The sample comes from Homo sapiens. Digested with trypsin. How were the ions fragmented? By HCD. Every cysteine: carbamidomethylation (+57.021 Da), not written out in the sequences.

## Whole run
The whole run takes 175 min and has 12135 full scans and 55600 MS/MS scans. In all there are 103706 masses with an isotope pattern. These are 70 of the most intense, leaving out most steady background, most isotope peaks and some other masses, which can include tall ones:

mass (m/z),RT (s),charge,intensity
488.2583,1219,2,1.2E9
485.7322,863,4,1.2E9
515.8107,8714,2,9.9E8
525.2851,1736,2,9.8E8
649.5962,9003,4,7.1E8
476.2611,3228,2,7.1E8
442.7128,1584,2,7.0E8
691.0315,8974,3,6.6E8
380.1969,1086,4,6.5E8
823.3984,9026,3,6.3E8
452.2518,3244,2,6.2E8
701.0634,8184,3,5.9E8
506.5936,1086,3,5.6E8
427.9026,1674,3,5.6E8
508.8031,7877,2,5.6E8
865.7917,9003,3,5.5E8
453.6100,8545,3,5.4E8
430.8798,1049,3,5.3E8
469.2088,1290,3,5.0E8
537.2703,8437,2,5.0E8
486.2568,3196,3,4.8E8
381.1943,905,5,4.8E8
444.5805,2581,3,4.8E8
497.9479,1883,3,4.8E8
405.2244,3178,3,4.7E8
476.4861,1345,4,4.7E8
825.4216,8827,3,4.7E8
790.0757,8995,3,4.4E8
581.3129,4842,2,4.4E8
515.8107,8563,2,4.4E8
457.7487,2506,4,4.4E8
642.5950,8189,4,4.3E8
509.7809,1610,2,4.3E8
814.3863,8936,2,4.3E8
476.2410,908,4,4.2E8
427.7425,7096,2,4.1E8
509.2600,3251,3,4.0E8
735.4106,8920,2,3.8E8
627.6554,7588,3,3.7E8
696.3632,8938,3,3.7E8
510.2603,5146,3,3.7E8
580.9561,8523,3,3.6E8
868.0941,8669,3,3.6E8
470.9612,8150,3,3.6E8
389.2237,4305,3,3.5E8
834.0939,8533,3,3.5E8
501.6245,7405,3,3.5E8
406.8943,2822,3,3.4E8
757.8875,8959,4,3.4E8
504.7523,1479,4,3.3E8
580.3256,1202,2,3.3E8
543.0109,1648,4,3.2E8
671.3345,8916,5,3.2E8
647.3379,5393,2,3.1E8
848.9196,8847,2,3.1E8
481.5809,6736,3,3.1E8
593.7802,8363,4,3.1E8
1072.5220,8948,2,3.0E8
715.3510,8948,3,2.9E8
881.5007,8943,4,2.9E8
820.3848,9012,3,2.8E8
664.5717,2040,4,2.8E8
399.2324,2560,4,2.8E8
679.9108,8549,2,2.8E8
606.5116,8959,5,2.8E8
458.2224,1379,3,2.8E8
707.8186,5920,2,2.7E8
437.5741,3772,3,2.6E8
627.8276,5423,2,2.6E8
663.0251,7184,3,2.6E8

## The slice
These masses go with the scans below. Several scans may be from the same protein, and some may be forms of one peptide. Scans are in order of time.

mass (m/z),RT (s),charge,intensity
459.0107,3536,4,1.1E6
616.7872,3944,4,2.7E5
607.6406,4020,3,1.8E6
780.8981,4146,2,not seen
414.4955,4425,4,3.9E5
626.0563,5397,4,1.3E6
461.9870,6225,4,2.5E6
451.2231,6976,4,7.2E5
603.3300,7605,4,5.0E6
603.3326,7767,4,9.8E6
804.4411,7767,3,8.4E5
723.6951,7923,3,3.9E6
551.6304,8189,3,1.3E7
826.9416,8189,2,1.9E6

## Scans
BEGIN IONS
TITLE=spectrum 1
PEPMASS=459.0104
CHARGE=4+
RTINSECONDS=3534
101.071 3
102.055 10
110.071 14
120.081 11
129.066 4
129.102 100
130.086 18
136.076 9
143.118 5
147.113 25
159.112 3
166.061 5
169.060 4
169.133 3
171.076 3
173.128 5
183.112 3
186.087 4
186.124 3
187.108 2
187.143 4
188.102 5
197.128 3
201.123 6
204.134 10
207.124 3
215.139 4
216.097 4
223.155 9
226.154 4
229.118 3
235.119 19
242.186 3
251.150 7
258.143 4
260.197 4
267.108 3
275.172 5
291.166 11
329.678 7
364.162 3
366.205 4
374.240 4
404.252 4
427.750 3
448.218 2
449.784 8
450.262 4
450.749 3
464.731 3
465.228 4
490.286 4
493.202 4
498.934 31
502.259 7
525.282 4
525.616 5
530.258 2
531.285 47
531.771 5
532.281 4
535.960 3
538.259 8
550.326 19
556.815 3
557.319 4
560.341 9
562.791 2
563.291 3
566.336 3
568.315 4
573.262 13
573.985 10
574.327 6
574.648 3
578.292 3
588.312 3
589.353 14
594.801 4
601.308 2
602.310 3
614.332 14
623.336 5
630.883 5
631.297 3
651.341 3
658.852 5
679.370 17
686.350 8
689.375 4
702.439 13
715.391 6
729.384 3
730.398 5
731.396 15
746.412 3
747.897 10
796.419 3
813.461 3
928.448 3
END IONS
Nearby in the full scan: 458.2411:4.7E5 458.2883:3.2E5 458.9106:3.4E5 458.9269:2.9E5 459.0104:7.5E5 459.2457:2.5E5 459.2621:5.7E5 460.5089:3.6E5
Peak assignments:
m/z 147.11: y1 +K
m/z 204.13: y2 +G
m/z 291.17: y3 +S
m/z 404.25: y4 +L
m/z 550.33: y10(2+)
m/z 679.37: y12(2+) +EE
m/z 747.90: y13(2+) +H
m/z 498.93: y13(3+)
m/z 796.42: y14(2+) +P
m/z 531.29: y14(3+)
m/z 573.99: y15(3+) +K
m/z 242.19: b2 +LK
m/z 658.85: b11(2+)
m/z 715.39: b12(2+) +I
m/z 129.10: y1-18
m/z 130.09: y1-17
m/z 186.12: y2-18
m/z 187.11: y2-17
m/z 588.31: b5-17
m/z 258.14: internal-LSG
m/z 364.16: internal-PHE
m/z 493.20: internal-PHEE
m/z 102.06: imm(E)
m/z 110.07: imm(H)
Assignment: LKPHEEPLRSEILSGK
Match confidence: high
Runners-up: none close
Source protein: Tyrosine-protein phosphatase non-receptor type 9 (PTPN9, P43378)

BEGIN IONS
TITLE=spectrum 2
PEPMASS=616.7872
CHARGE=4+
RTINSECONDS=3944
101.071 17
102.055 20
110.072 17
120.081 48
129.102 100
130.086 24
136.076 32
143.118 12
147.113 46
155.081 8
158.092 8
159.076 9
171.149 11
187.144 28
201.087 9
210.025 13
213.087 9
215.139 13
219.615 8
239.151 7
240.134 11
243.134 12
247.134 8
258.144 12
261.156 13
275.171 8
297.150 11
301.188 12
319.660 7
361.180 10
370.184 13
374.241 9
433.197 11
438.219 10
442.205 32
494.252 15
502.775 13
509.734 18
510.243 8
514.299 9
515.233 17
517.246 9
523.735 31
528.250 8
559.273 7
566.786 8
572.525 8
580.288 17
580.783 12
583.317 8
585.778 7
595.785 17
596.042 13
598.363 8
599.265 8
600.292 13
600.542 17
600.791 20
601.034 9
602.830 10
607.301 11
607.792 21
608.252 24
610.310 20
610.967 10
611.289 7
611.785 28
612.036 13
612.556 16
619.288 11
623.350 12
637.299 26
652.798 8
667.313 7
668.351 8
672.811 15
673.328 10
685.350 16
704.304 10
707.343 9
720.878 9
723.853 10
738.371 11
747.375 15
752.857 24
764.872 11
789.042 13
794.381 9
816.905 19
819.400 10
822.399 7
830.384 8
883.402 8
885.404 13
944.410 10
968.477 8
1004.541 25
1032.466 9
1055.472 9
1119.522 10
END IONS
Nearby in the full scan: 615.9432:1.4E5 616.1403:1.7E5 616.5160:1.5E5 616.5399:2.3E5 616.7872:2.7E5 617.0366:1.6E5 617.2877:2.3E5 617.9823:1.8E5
Peak assignments:
m/z 147.11: y1 +K
m/z 275.17: y2 +Q
m/z 623.35: y5 +GYK
m/z 738.37: y6 +D
m/z 885.40: y7 +M[+15.9949]
m/z 1032.47: y8 +F
m/z 1119.52: y9 +S
m/z 595.79: y10(2+) +A
m/z 652.80: y11(2+) +N
m/z 438.22: b4
m/z 219.62: b4(2+)
m/z 883.40: b8
m/z 442.21: b8(2+)
m/z 523.74: b9(2+) +Y
m/z 580.29: b10(2+) +I
m/z 637.30: b11(2+) +N
m/z 672.81: b12(2+) +A
m/z 129.10: y1-18
m/z 130.09: y1-17
m/z 258.14: y2-17
m/z 361.18: y6-17(2+)
m/z 968.48: y8-64
m/z 433.20: b8-18(2+)
m/z 515.23: b9-17(2+)
m/z 600.54: prec-64(4+)
m/z 612.04: prec-18(4+)
m/z 101.07: imm(Q)
m/z 110.07: imm(H)
m/z 120.08: imm(F)
m/z 136.08: imm(Y)
m/z 600.79: prec-64(4+) iso1
Assignment: RSGHTQTDYINASFM[+15.9949]DGYKQK isolated at M+1
Match confidence: high
Runners-up: none close
Source protein: Tyrosine-protein phosphatase non-receptor type 9 (PTPN9, P43378)

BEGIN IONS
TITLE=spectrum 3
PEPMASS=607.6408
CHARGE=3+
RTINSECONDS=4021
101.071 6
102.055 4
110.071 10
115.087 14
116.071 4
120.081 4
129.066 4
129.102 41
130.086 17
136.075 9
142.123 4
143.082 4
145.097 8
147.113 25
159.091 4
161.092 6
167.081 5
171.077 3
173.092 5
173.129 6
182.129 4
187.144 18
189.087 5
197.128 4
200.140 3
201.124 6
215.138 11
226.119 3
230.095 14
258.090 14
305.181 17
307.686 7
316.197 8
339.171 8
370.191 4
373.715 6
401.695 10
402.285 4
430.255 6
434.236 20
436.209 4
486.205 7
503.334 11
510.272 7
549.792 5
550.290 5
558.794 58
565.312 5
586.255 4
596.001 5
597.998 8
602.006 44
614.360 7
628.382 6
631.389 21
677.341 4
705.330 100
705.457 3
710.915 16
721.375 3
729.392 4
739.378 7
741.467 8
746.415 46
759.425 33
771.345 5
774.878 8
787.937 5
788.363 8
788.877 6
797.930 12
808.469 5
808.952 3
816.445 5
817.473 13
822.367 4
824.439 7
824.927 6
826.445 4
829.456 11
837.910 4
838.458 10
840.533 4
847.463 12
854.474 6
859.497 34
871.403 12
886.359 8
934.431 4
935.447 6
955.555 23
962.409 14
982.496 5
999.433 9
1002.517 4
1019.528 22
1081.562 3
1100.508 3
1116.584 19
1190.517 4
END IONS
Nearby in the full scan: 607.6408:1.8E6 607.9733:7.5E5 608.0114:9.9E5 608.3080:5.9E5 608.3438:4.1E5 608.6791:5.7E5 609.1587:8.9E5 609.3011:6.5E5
Peak assignments:
m/z 147.11: y1 +K
m/z 402.29: y3 +RV
m/z 503.33: y4 +T
m/z 631.39: y5 +Q
m/z 316.20: y5(2+)
m/z 746.42: y6 +D
m/z 373.72: y6(2+)
m/z 859.50: y7 +L
m/z 430.26: y7(2+)
m/z 1019.53: y8 +C
m/z 510.27: y8(2+)
m/z 1116.58: y9 +P
m/z 558.79: y9(2+)
m/z 705.33: b6
m/z 401.70: b7(2+) +P
m/z 962.41: b8 +C
m/z 1190.52: b10 +LD
m/z 788.36: b13(2+) +QTR
m/z 837.91: b14(2+) +V
m/z 129.10: y1-18
m/z 130.09: y1-17
m/z 614.36: y5-17
m/z 307.69: y5-17(2+)
m/z 729.39: y6-17
m/z 1002.52: y8-17
m/z 549.79: y9-18(2+)
m/z 550.29: y9-17(2+)
m/z 197.13: internal-VP
m/z 230.10: internal-PC-28
m/z 258.09: internal-PC
m/z 486.21: internal-PCLD
m/z 101.07: imm(Q)
m/z 136.08: imm(Y)
Assignment: NRYGDVPCLDQTRVK
Match confidence: high
Runners-up: none close
Source protein: Tyrosine-protein phosphatase non-receptor type 9 (PTPN9, P43378)

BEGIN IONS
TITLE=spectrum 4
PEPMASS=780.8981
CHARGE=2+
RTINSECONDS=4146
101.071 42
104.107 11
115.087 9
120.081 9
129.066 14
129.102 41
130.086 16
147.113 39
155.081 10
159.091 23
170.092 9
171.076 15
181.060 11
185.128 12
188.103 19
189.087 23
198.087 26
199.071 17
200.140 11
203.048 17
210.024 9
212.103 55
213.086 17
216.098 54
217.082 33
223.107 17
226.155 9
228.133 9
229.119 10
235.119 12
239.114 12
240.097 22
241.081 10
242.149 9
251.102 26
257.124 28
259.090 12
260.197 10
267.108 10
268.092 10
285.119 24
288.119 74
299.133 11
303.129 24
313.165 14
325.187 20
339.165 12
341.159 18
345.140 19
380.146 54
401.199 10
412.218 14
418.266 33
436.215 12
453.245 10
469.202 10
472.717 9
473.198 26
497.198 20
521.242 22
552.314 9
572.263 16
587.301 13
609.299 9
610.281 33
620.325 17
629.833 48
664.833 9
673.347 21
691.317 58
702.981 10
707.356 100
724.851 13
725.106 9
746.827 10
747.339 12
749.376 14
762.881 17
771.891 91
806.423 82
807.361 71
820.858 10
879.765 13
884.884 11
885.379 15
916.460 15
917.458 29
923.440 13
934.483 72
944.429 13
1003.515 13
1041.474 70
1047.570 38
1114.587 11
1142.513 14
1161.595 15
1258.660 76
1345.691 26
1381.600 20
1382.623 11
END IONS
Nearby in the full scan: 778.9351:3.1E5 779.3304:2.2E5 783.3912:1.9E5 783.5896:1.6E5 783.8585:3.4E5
Peak assignments:
m/z 147.11: y1 +K
m/z 260.20: y2 +L
m/z 418.27: y4 +GT
m/z 620.33: y6 +SD
m/z 707.36: y7 +S
m/z 806.42: y8 +V
m/z 934.48: y9 +Q
m/z 1047.57: y10 +L
m/z 1161.60: y11 +N
m/z 1258.66: y12 +P
m/z 629.83: y12(2+)
m/z 1345.69: y13 +S
m/z 673.35: y13(2+)
m/z 216.10: b2 +QS
m/z 303.13: b3 +S
m/z 129.10: y1-18
m/z 130.09: y1-17
m/z 916.46: y9-18
m/z 917.46: y9-17
m/z 664.83: y13-17(2+)
m/z 198.09: b2-18
m/z 199.07: b2-17
m/z 285.12: b3-18
m/z 497.20: b5-17
m/z 609.30: b6-18
m/z 610.28: b6-17
m/z 101.07: a1
m/z 188.10: a2
m/z 771.89: prec-18(2+)
m/z 200.14: internal-NL-28
m/z 212.10: internal-PN
m/z 228.13: internal-NL
m/z 242.15: internal-LQ
m/z 299.13: internal-SPN
m/z 325.19: internal-PNL
m/z 412.22: internal-SPNL
m/z 453.25: internal-PNLQ
m/z 552.31: internal-PNLQV
Assignment: QSSPNLQVSSDGTLK
Match confidence: high
Runners-up: none close
Source protein: Protocadherin gamma-C5 (PCDHGC5, Q9Y5F6)

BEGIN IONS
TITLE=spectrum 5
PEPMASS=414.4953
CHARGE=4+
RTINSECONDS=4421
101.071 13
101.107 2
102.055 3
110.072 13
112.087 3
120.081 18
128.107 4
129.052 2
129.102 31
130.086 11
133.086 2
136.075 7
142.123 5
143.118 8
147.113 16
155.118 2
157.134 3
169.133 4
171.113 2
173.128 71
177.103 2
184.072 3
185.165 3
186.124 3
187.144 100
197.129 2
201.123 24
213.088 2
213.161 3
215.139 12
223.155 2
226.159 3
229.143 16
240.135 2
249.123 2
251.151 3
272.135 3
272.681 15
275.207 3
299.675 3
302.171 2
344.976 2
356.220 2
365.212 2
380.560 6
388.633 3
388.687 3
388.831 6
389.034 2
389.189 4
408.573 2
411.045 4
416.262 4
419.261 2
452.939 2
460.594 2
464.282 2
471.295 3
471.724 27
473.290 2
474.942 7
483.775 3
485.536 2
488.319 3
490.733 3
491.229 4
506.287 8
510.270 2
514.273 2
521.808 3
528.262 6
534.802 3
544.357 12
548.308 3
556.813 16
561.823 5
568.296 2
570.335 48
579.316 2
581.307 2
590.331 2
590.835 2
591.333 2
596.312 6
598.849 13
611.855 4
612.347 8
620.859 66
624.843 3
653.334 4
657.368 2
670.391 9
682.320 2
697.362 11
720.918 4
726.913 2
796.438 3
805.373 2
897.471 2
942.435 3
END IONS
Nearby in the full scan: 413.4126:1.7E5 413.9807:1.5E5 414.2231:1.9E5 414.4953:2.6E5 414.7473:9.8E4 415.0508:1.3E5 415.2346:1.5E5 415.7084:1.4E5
Peak assignments:
m/z 147.11: y1 +K
m/z 544.36: y4 +LRQ
m/z 272.68: y4(2+)
m/z 521.81: y8(2+)
m/z 570.34: y9(2+) +P
m/z 380.56: y9(3+)
m/z 620.86: y10(2+) +T
m/z 670.39: y11(2+) +V
m/z 720.92: y12(2+) +T
m/z 215.14: b2 +TI
m/z 129.10: y1-18
m/z 130.09: y1-17
m/z 561.82: y9-17(2+)
m/z 611.86: y10-18(2+)
m/z 612.35: y10-17(2+)
m/z 197.13: b2-18
m/z 187.14: a2
m/z 173.13: internal-TV-28
m/z 201.12: internal-TV
m/z 302.17: internal-TVT
m/z 596.31: internal-PNRID
m/z 101.07: imm(Q)
m/z 101.11: imm(K)
m/z 112.09: imm(R-17)
Assignment: TITVTPNRIDLRQK
Match confidence: high
Runners-up: none close
Source protein: Integrin alpha-6 (ITGA6, P23229)

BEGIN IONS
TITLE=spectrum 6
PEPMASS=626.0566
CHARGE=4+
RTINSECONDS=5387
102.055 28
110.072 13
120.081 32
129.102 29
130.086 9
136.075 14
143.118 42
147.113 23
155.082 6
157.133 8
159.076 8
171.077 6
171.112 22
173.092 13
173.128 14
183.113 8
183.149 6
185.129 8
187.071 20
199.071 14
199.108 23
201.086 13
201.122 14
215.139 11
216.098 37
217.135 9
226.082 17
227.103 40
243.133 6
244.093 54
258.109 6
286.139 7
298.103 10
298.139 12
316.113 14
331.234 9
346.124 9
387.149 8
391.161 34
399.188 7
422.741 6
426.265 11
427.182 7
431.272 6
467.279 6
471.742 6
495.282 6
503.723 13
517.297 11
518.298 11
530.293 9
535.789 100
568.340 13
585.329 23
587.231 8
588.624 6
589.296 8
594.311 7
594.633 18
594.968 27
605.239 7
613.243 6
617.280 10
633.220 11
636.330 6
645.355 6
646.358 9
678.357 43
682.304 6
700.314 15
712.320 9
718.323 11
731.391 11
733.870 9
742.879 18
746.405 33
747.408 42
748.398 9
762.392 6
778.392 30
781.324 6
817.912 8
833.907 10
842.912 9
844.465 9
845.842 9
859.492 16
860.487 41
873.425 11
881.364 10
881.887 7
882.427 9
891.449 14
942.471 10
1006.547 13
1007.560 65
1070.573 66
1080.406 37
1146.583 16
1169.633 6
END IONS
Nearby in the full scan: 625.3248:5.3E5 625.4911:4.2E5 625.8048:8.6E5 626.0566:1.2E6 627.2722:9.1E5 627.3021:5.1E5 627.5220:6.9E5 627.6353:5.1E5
Peak assignments:
m/z 147.11: y1 +K
m/z 431.27: y3 +QR
m/z 568.34: y4 +H
m/z 731.39: y5 +Y
m/z 844.47: y6 +L
m/z 422.74: y6(2+)
m/z 1070.57: y8 +PE
m/z 535.79: y8(2+)
m/z 1169.63: y9 +V
m/z 585.33: y9(2+)
m/z 678.36: y11(2+) +GE
m/z 742.88: y12(2+) +E
m/z 778.39: y13(2+) +A
m/z 842.91: y14(2+) +E
m/z 891.45: y15(2+) +P
m/z 594.63: y15(3+)
m/z 201.12: b2 +IS
m/z 617.28: b6
m/z 718.32: b7 +T
m/z 129.10: y1-18
m/z 130.09: y1-17
m/z 733.87: y12-18(2+)
m/z 833.91: y14-18(2+)
m/z 882.43: y15-18(2+)
m/z 183.11: b2-18
m/z 700.31: b7-18
m/z 173.13: a2
m/z 258.11: internal-AEG
m/z 286.14: internal-GEV
m/z 298.10: internal-EGE-18
m/z 298.14: internal-PEA
m/z 316.11: internal-EGE
m/z 346.12: internal-TED
m/z 387.15: internal-EAEG
m/z 399.19: internal-TPEA
m/z 427.18: internal-PEAE
m/z 613.24: internal-PEAEGE
m/z 102.06: imm(E)
m/z 110.07: imm(H)
m/z 136.08: imm(Y)
m/z 594.97: y15(3+) iso1
Assignment: ISATEDTPEAEGEVPELYHQRK isolated at M+2
Match confidence: high
Runners-up: none close
Source protein: KIF-binding protein (KIFBP, Q96EK5)

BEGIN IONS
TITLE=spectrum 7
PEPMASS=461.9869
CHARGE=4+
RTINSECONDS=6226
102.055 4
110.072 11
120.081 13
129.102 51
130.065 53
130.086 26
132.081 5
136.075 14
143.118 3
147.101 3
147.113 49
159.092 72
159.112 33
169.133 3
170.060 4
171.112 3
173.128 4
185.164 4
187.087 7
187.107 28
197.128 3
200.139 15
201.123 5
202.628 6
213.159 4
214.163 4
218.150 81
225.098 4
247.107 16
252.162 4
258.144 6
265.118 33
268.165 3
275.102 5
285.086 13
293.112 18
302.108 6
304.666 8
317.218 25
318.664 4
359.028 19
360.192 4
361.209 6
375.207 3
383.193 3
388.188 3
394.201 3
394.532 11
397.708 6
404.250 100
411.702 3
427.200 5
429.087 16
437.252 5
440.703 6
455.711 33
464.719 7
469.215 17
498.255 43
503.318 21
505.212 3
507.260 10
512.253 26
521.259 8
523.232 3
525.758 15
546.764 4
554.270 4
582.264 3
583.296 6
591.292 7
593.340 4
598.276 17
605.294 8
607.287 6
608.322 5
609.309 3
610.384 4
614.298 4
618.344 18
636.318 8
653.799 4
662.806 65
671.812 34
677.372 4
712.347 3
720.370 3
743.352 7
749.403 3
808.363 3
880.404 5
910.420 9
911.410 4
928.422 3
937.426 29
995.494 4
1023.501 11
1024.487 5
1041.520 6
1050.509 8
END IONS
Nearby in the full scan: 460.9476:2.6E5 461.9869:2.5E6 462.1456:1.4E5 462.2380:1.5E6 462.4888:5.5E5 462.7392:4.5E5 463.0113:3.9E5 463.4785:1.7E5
Peak assignments:
m/z 147.11: y1 +K
m/z 218.15: y2 +A
m/z 317.22: y3 +V
m/z 159.11: y3(2+)
m/z 404.25: y4 +S
m/z 202.63: y4(2+)
m/z 503.32: y5 +V
m/z 252.16: y5(2+)
m/z 618.34: y6 +D
m/z 720.37: y13(2+)
m/z 293.11: b2 +EY
m/z 928.42: b8
m/z 464.72: b8(2+)
m/z 521.26: b9(2+) +I
m/z 614.30: b10(2+) +W
m/z 671.81: b11(2+) +D
m/z 129.10: y1-18
m/z 130.09: y1-17
m/z 200.14: y2-18
m/z 201.12: y2-17
m/z 394.20: y7-17(2+)
m/z 275.10: b2-18
m/z 388.19: b3-18
m/z 582.26: b5-18
m/z 427.20: b7-18(2+)
m/z 910.42: b8-18
m/z 455.71: b8-18(2+)
m/z 1023.50: b9-18
m/z 1024.49: b9-17
m/z 512.25: b9-18(2+)
m/z 605.29: b10-18(2+)
m/z 662.81: b11-18(2+)
m/z 102.06: a1
m/z 265.12: a2
m/z 143.12: internal-IG-28
m/z 171.11: internal-IG
m/z 187.11: internal-VS
m/z 258.14: internal-SVA
m/z 110.07: imm(H)
m/z 136.08: imm(Y)
m/z 159.09: imm(W)
Assignment: EYIGHRDGIWDVSVAK
Match confidence: high
Runners-up: none close
Source protein: WD repeat-containing protein 37 (WDR37, Q9Y2I8)

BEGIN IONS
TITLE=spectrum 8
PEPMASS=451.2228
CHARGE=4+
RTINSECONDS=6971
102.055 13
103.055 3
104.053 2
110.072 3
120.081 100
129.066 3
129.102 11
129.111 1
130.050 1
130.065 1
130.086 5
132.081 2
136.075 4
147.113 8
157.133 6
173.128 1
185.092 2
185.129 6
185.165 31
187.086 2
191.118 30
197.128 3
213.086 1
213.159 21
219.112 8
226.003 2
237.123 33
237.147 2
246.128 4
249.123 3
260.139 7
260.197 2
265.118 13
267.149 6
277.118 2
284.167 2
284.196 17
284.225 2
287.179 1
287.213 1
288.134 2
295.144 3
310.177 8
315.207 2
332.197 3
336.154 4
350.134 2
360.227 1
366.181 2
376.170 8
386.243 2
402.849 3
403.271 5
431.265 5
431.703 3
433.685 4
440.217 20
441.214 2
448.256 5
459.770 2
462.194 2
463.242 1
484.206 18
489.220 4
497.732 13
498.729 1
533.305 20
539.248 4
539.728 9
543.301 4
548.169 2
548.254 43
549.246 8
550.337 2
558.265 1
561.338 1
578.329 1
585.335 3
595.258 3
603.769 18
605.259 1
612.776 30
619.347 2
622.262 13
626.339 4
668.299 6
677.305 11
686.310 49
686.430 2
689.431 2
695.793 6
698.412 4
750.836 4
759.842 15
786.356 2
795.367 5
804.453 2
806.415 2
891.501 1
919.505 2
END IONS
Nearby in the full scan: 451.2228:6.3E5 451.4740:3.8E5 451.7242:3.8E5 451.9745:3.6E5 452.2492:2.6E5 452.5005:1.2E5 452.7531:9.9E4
Peak assignments:
m/z 147.11: y1 +K
m/z 463.24: y3 +RC
m/z 619.35: y4 +R
m/z 310.18: y4(2+)
m/z 440.22: y6(2+) +ME
m/z 497.73: y7(2+) +D
m/z 548.25: y8(2+) +T
m/z 612.78: y9(2+) +E
m/z 686.31: y10(2+) +F
m/z 759.84: y11(2+) +F
m/z 795.37: y12(2+) +A
m/z 213.16: b2 +VL
m/z 284.20: b3 +A
m/z 431.27: b4 +F
m/z 578.33: b5 +F
m/z 129.10: y1-18
m/z 130.09: y1-17
m/z 366.18: y5-17(2+)
m/z 431.70: y6-17(2+)
m/z 489.22: y7-17(2+)
m/z 539.25: y8-18(2+)
m/z 603.77: y9-18(2+)
m/z 677.31: y10-18(2+)
m/z 750.84: y11-18(2+)
m/z 786.36: y12-18(2+)
m/z 185.17: a2
m/z 403.27: a4
m/z 550.34: a5
m/z 157.13: internal-LA-28
m/z 185.13: internal-LA
m/z 191.12: internal-AF-28
m/z 219.11: internal-AF
m/z 249.12: internal-FE-28
m/z 267.15: internal-FF-28
m/z 277.12: internal-FE
m/z 295.14: internal-FF
m/z 332.20: internal-LAF
m/z 102.06: imm(E)
m/z 104.05: imm(M)
m/z 120.08: imm(F)
Assignment: VLAFFETDMERRCK
Match confidence: high
Runners-up: none close
Source protein: KIF-binding protein (KIFBP, Q96EK5)

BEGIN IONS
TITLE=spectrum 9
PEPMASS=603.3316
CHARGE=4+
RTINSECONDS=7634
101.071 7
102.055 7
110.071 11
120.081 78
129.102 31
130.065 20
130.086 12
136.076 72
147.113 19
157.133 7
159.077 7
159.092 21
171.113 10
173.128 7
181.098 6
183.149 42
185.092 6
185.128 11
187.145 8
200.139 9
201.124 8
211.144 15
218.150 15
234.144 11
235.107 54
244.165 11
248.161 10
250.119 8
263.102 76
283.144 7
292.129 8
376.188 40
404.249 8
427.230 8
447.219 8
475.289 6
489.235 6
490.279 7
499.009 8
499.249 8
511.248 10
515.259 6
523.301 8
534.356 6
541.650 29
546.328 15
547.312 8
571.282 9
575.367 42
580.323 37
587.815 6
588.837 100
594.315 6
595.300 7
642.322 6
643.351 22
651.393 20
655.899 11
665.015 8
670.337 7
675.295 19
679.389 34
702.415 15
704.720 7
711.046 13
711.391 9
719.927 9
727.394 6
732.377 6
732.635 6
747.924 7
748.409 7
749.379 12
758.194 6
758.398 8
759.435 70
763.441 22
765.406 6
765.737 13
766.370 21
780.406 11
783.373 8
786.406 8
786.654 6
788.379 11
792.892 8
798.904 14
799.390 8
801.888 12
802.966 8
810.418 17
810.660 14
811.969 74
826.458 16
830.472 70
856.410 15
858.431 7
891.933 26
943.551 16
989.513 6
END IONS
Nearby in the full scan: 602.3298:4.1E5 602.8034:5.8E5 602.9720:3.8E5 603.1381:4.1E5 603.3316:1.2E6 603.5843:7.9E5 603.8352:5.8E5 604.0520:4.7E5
Peak assignments:
m/z 147.11: y1 +K
m/z 248.16: y2 +T
m/z 534.36: y9(2+)
m/z 655.90: y11(2+) +QD
m/z 719.93: y12(2+) +Q
m/z 763.44: y13(2+) +S
m/z 811.97: y14(2+) +P
m/z 541.65: y14(3+)
m/z 171.11: b2 +LG
m/z 675.30: b6
m/z 788.38: b7 +I
m/z 129.10: y1-18
m/z 130.09: y1-17
m/z 802.97: y14-18(2+)
m/z 101.07: imm(Q)
m/z 102.06: imm(E)
m/z 136.08: imm(Y)
Assignment: LGEPDYIPSQQDILLARRPTK
Match confidence: fairly high
Runners-up: none close
Source protein: Guanine nucleotide-binding protein subunit alpha-13 (GNA13, Q14344)

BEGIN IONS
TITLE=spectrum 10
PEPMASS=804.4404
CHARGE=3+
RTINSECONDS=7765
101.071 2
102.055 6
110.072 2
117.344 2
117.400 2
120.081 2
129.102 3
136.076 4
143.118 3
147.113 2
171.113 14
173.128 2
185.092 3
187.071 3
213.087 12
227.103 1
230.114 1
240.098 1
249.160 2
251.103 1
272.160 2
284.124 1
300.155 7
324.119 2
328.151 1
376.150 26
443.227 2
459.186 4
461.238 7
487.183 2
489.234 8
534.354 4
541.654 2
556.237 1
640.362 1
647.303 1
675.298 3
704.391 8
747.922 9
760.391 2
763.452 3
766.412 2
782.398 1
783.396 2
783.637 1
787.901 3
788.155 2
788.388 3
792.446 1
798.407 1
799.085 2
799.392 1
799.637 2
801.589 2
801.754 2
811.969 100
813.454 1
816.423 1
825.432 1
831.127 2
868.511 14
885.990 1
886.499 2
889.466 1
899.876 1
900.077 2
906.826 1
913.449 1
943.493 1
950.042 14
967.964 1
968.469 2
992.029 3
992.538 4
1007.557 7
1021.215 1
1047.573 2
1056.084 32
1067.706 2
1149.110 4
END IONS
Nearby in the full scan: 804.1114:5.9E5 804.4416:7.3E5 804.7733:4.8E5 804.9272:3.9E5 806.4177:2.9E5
Peak assignments:
m/z 147.11: y1 +K
m/z 1067.71: y9
m/z 534.35: y9(2+)
m/z 811.97: y14(2+)
m/z 868.51: y15(2+) +I
m/z 950.04: y16(2+) +Y
m/z 1007.56: y17(2+) +D
m/z 1056.08: y18(2+) +P
m/z 704.39: y18(3+)
m/z 1149.11: y20(2+) +GE
m/z 766.41: y20(3+)
m/z 171.11: b2 +LG
m/z 300.16: b3 +E
m/z 675.30: b6 +PDY
m/z 788.39: b7 +I
m/z 129.10: y1-18
m/z 1047.57: y18-17(2+)
m/z 143.12: a2
m/z 272.16: a3
m/z 647.30: a6
m/z 760.39: a7
m/z 185.09: internal-PS
m/z 187.07: internal-GE
m/z 213.09: internal-PD
m/z 227.10: internal-EP
m/z 284.12: internal-GEP
m/z 376.15: internal-PDY
m/z 459.19: internal-SQQD
m/z 461.24: internal-YIPS
m/z 489.23: internal-PDYI
m/z 556.24: internal-PSQQD
m/z 101.07: imm(Q)
m/z 102.06: imm(E)
m/z 136.08: imm(Y)
Assignment: LGEPDYIPSQQDILLARRPTK isolated at M+1
Match confidence: high
Runners-up: none close
Source protein: Guanine nucleotide-binding protein subunit alpha-13 (GNA13, Q14344)

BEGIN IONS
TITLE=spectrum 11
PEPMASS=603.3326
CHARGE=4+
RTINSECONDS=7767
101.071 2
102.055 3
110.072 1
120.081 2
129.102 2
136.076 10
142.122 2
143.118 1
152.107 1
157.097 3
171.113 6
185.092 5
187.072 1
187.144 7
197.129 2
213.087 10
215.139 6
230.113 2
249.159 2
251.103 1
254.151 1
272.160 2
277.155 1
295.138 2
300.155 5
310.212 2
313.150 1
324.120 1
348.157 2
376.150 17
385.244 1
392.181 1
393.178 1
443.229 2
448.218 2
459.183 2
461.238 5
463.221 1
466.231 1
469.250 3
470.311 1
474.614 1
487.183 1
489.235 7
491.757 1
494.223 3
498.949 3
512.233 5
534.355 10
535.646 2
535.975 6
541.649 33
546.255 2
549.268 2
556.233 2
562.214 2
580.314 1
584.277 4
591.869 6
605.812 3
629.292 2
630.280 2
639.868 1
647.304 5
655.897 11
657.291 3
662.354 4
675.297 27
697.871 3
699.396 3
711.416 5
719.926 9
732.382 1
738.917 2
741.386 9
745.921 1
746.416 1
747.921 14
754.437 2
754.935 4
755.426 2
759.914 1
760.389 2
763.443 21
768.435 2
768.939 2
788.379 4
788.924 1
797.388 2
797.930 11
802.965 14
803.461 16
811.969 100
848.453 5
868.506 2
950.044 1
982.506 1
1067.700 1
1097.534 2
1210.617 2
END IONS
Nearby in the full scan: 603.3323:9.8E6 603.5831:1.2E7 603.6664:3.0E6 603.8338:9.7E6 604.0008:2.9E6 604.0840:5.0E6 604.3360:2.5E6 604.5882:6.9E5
Same precursor as scan 9, but 2 min later. Recurring here: scan 9's b6, b7, y9(2+), y11(2+), y12(2+), y13(2+), y14(2+) and y14(3+).
Peak assignments:
m/z 1067.70: y9
m/z 534.36: y9(2+)
m/z 591.87: y10(2+) +D
m/z 655.90: y11(2+) +Q
m/z 719.93: y12(2+) +Q
m/z 763.44: y13(2+) +S
m/z 811.97: y14(2+) +P
m/z 541.65: y14(3+)
m/z 868.51: y15(2+) +I
m/z 950.04: y16(2+) +Y
m/z 171.11: b2 +LG
m/z 300.16: b3 +E
m/z 512.23: b5 +PD
m/z 675.30: b6 +Y
m/z 788.38: b7 +I
m/z 129.10: y1-18
m/z 754.44: y13-18(2+)
m/z 754.94: y13-17(2+)
m/z 802.97: y14-18(2+)
m/z 803.46: y14-17(2+)
m/z 494.22: b5-18
m/z 657.29: b6-18
m/z 143.12: a2
m/z 272.16: a3
m/z 647.30: a6
m/z 760.39: a7
m/z 157.10: internal-PS-28
m/z 185.09: internal-PS
m/z 187.07: internal-GE
m/z 213.09: internal-PD
m/z 249.16: internal-YI-28
m/z 277.16: internal-YI
m/z 295.14: internal-PSQ-18
m/z 313.15: internal-PSQ
m/z 376.15: internal-PDY
m/z 392.18: internal-DYI
m/z 459.18: internal-SQQD
m/z 461.24: internal-YIPS
m/z 489.24: internal-PDYI
m/z 556.23: internal-PSQQD
m/z 101.07: imm(Q)
m/z 102.06: imm(E)
m/z 136.08: imm(Y)
Assignment: LGEPDYIPSQQDILLARRPTK
Match confidence: high
Runners-up: none close
Source protein: Guanine nucleotide-binding protein subunit alpha-13 (GNA13, Q14344)

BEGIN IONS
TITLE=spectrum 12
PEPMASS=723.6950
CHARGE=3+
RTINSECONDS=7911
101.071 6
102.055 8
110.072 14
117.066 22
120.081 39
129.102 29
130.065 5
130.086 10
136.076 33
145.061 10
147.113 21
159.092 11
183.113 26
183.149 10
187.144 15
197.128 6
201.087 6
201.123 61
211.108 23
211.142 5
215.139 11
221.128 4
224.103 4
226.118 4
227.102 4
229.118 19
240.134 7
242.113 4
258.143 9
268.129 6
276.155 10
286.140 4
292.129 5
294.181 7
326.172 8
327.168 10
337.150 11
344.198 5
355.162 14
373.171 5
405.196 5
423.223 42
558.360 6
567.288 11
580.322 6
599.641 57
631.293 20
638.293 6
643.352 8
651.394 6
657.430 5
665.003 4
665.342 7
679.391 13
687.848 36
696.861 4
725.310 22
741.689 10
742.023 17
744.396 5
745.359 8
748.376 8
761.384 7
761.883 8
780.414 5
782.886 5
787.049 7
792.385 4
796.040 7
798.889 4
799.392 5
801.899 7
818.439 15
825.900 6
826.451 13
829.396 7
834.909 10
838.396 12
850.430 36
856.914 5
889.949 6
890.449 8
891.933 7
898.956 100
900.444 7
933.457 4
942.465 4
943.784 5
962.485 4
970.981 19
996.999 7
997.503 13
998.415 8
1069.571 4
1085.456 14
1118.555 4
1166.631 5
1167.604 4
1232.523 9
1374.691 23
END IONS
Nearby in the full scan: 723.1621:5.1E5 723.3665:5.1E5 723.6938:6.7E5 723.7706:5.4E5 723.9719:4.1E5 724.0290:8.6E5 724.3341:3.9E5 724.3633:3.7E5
Peak assignments:
m/z 147.11: y1 +K
m/z 276.16: y2 +E
m/z 405.20: y3 +E
m/z 631.29: y5 +PE
m/z 1374.69: y11
m/z 687.85: y11(2+)
m/z 745.36: y12(2+) +D
m/z 801.90: y13(2+) +L
m/z 850.43: y14(2+) +P
m/z 898.96: y15(2+) +P
m/z 942.47: y16(2+) +S
m/z 970.98: y17(2+) +G
m/z 229.12: b2 +EV
m/z 286.14: b3 +G
m/z 373.17: b4 +S
m/z 129.10: y1-18
m/z 130.09: y1-17
m/z 889.95: y15-18(2+)
m/z 890.45: y15-17(2+)
m/z 211.11: b2-18
m/z 268.13: b3-18
m/z 355.16: b4-18
m/z 761.38: b14-17(2+)
m/z 102.06: a1
m/z 201.12: a2
m/z 258.14: a3
m/z 117.07: internal-GS-28
m/z 145.06: internal-GS
m/z 183.15: internal-PL-28
m/z 211.14: internal-PL
m/z 224.10: internal-GSP-18
m/z 227.10: internal-PE
m/z 242.11: internal-GSP
m/z 326.17: internal-PLD
m/z 423.22: internal-PPLD
m/z 120.08: imm(F)
m/z 761.88: b14-17(2+) iso1
Assignment: EVGSPPLDPTERFLPEEEK
Match confidence: high
Runners-up: none close
Source protein: KIF-binding protein (KIFBP, Q96EK5)

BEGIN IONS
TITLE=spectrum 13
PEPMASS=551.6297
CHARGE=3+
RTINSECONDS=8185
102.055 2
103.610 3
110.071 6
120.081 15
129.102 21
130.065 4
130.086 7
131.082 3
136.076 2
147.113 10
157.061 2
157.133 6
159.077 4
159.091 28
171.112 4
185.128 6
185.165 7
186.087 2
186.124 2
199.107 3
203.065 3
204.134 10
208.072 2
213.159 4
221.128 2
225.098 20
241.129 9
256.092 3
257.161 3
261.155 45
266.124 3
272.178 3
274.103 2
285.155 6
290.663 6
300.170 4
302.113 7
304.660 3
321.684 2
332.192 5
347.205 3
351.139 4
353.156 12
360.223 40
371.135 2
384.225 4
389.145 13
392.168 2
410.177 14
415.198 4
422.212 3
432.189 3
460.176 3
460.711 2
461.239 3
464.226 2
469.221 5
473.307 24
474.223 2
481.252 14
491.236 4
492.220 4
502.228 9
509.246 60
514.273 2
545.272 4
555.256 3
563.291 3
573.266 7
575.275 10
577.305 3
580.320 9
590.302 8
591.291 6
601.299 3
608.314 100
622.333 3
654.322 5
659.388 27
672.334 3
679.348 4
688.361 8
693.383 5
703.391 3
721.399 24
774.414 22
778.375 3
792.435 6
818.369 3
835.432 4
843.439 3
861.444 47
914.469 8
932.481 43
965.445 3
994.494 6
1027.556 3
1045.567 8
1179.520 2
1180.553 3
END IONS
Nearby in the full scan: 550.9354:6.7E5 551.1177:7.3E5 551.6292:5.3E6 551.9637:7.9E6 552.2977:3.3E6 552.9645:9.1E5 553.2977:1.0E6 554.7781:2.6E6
Peak assignments:
m/z 147.11: y1 +K
m/z 204.13: y2 +G
m/z 261.16: y3 +G
m/z 131.08: y3(2+)
m/z 360.22: y4 +V
m/z 473.31: y5 +L
m/z 659.39: y6 +W
m/z 774.41: y7 +D
m/z 861.44: y8 +S
m/z 932.48: y9 +A
m/z 1045.57: y10 +I
m/z 225.10: b2 +SH
m/z 353.16: b3 +Q
m/z 410.18: b4 +G
m/z 509.25: b5 +V
m/z 608.31: b6 +V
m/z 304.66: b6(2+)
m/z 721.40: b7 +I
m/z 792.44: b8 +A
m/z 994.49: b10 +SD
m/z 129.10: y1-18
m/z 130.09: y1-17
m/z 186.12: y2-18
m/z 321.68: y6-17(2+)
m/z 843.44: y8-18
m/z 914.47: y9-18
m/z 1027.56: y10-18
m/z 392.17: b4-18
m/z 491.24: b5-18
m/z 492.22: b5-17
m/z 590.30: b6-18
m/z 591.29: b6-17
m/z 703.39: b7-18
m/z 481.25: a5
m/z 580.32: a6
m/z 157.13: internal-IA-28
m/z 159.08: internal-AS
m/z 185.13: internal-IA
m/z 185.17: internal-VI-28
m/z 186.09: internal-QG
m/z 203.07: internal-SD
m/z 213.16: internal-VI
m/z 256.09: internal-ASD-18
m/z 266.12: internal-HQ
m/z 272.18: internal-WL-28
m/z 274.10: internal-ASD
m/z 285.16: internal-QGV
m/z 300.17: internal-WL
m/z 302.11: internal-DW
m/z 371.14: internal-SDW-18
m/z 384.23: internal-QGVV
m/z 389.15: internal-SDW
m/z 415.20: internal-DWL
m/z 422.21: internal-HQGV
m/z 502.23: internal-SDWL
m/z 110.07: imm(H)
m/z 159.09: imm(W)
Assignment: SHQGVVIASDWLVGGK
Match confidence: high
Runners-up: none close
Source protein: WD repeat-containing protein 37 (WDR37, Q9Y2I8)

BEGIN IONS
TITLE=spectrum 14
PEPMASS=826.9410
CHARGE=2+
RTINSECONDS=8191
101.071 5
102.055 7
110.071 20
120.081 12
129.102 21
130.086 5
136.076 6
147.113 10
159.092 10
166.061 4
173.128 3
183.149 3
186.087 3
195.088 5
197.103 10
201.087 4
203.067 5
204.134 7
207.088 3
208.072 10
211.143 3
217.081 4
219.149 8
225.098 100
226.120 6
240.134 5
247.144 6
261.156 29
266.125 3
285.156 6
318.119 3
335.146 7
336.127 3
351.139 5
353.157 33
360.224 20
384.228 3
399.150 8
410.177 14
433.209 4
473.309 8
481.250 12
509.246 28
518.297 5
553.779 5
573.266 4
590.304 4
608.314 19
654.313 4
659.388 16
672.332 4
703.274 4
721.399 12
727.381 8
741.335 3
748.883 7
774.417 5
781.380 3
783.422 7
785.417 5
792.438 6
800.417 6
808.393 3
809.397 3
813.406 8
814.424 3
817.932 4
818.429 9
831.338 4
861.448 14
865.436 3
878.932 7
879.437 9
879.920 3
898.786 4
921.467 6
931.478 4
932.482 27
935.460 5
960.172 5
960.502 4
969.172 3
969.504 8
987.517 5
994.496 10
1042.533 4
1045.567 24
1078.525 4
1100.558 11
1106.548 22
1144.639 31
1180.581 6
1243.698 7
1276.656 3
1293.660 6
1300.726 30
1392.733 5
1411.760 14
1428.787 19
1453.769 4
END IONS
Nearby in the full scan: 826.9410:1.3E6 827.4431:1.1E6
Same neutral mass as scan 13, at another charge and at about the same time. Shared peaks include that scan's y3, y4, y5, y6, y7, y8, y9 and y10.
Peak assignments:
m/z 147.11: y1 +K
m/z 204.13: y2 +G
m/z 261.16: y3 +G
m/z 360.22: y4 +V
m/z 473.31: y5 +L
m/z 659.39: y6 +W
m/z 774.42: y7 +D
m/z 861.45: y8 +S
m/z 932.48: y9 +A
m/z 1045.57: y10 +I
m/z 1144.64: y11 +V
m/z 1243.70: y12 +V
m/z 1300.73: y13 +G
m/z 1428.79: y14 +Q
m/z 783.42: y15(2+) +H
m/z 225.10: b2 +SH
m/z 353.16: b3 +Q
m/z 410.18: b4 +G
m/z 509.25: b5 +V
m/z 608.31: b6 +V
m/z 721.40: b7 +I
m/z 792.44: b8 +A
m/z 994.50: b10 +SD
m/z 1180.58: b11 +W
m/z 1293.66: b12 +L
m/z 1392.73: b13 +V
m/z 129.10: y1-18
m/z 130.09: y1-17
m/z 1411.76: y14-17
m/z 207.09: b2-18
m/z 335.15: b3-18
m/z 336.13: b3-17
m/z 590.30: b6-18
m/z 197.10: a2
m/z 481.25: a5
m/z 817.93: prec-18(2+)
m/z 818.43: prec-17(2+)
m/z 186.09: internal-QG
m/z 203.07: internal-SD
m/z 266.13: internal-HQ
m/z 285.16: internal-QGV
m/z 101.07: imm(Q)
m/z 110.07: imm(H)
m/z 159.09: imm(W)
Assignment: SHQGVVIASDWLVGGK
Match confidence: high
Runners-up: none close
Source protein: WD repeat-containing protein 37 (WDR37, Q9Y2I8)

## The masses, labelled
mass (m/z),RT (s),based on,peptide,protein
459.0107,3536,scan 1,LKPHEEPLRSEILSGK,PTPN9
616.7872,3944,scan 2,RSGHTQTDYINASFM[+15.9949]DGYKQK isolated at M+1,PTPN9
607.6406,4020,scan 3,NRYGDVPCLDQTRVK,PTPN9
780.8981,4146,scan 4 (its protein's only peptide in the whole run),QSSPNLQVSSDGTLK,PCDHGC5 (rests on one peptide)
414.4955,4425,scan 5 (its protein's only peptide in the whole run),TITVTPNRIDLRQK,ITGA6 (rests on one peptide)
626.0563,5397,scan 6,ISATEDTPEAEGEVPELYHQRK isolated at M+2,KIFBP
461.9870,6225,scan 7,EYIGHRDGIWDVSVAK,WDR37
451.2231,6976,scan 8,VLAFFETDMERRCK,KIFBP
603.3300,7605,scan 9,LGEPDYIPSQQDILLARRPTK,GNA13
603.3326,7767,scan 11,LGEPDYIPSQQDILLARRPTK,GNA13
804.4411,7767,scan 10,LGEPDYIPSQQDILLARRPTK isolated at M+1,GNA13
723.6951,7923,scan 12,EVGSPPLDPTERFLPEEEK,KIFBP
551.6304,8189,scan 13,SHQGVVIASDWLVGGK,WDR37
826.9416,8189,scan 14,SHQGVVIASDWLVGGK,WDR37

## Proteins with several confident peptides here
- Scans 1, 2 and 3: 3 peptides of Tyrosine-protein phosphatase non-receptor type 9 (PTPN9, P43378). These scans cover residues 80-95, 331-345 and 349-369 of its 593 residues.
- Scans 6, 8 and 12: 3 peptides of KIF-binding protein (KIFBP, Q96EK5). These scans cover residues 175-193, 286-307 and 432-445 of its 621 residues.
- Scans 7, 13 and 14: 2 peptides of WD repeat-containing protein 37 (WDR37, Q9Y2I8). These scans cover residues 151-166 and 279-294 of its 494 residues.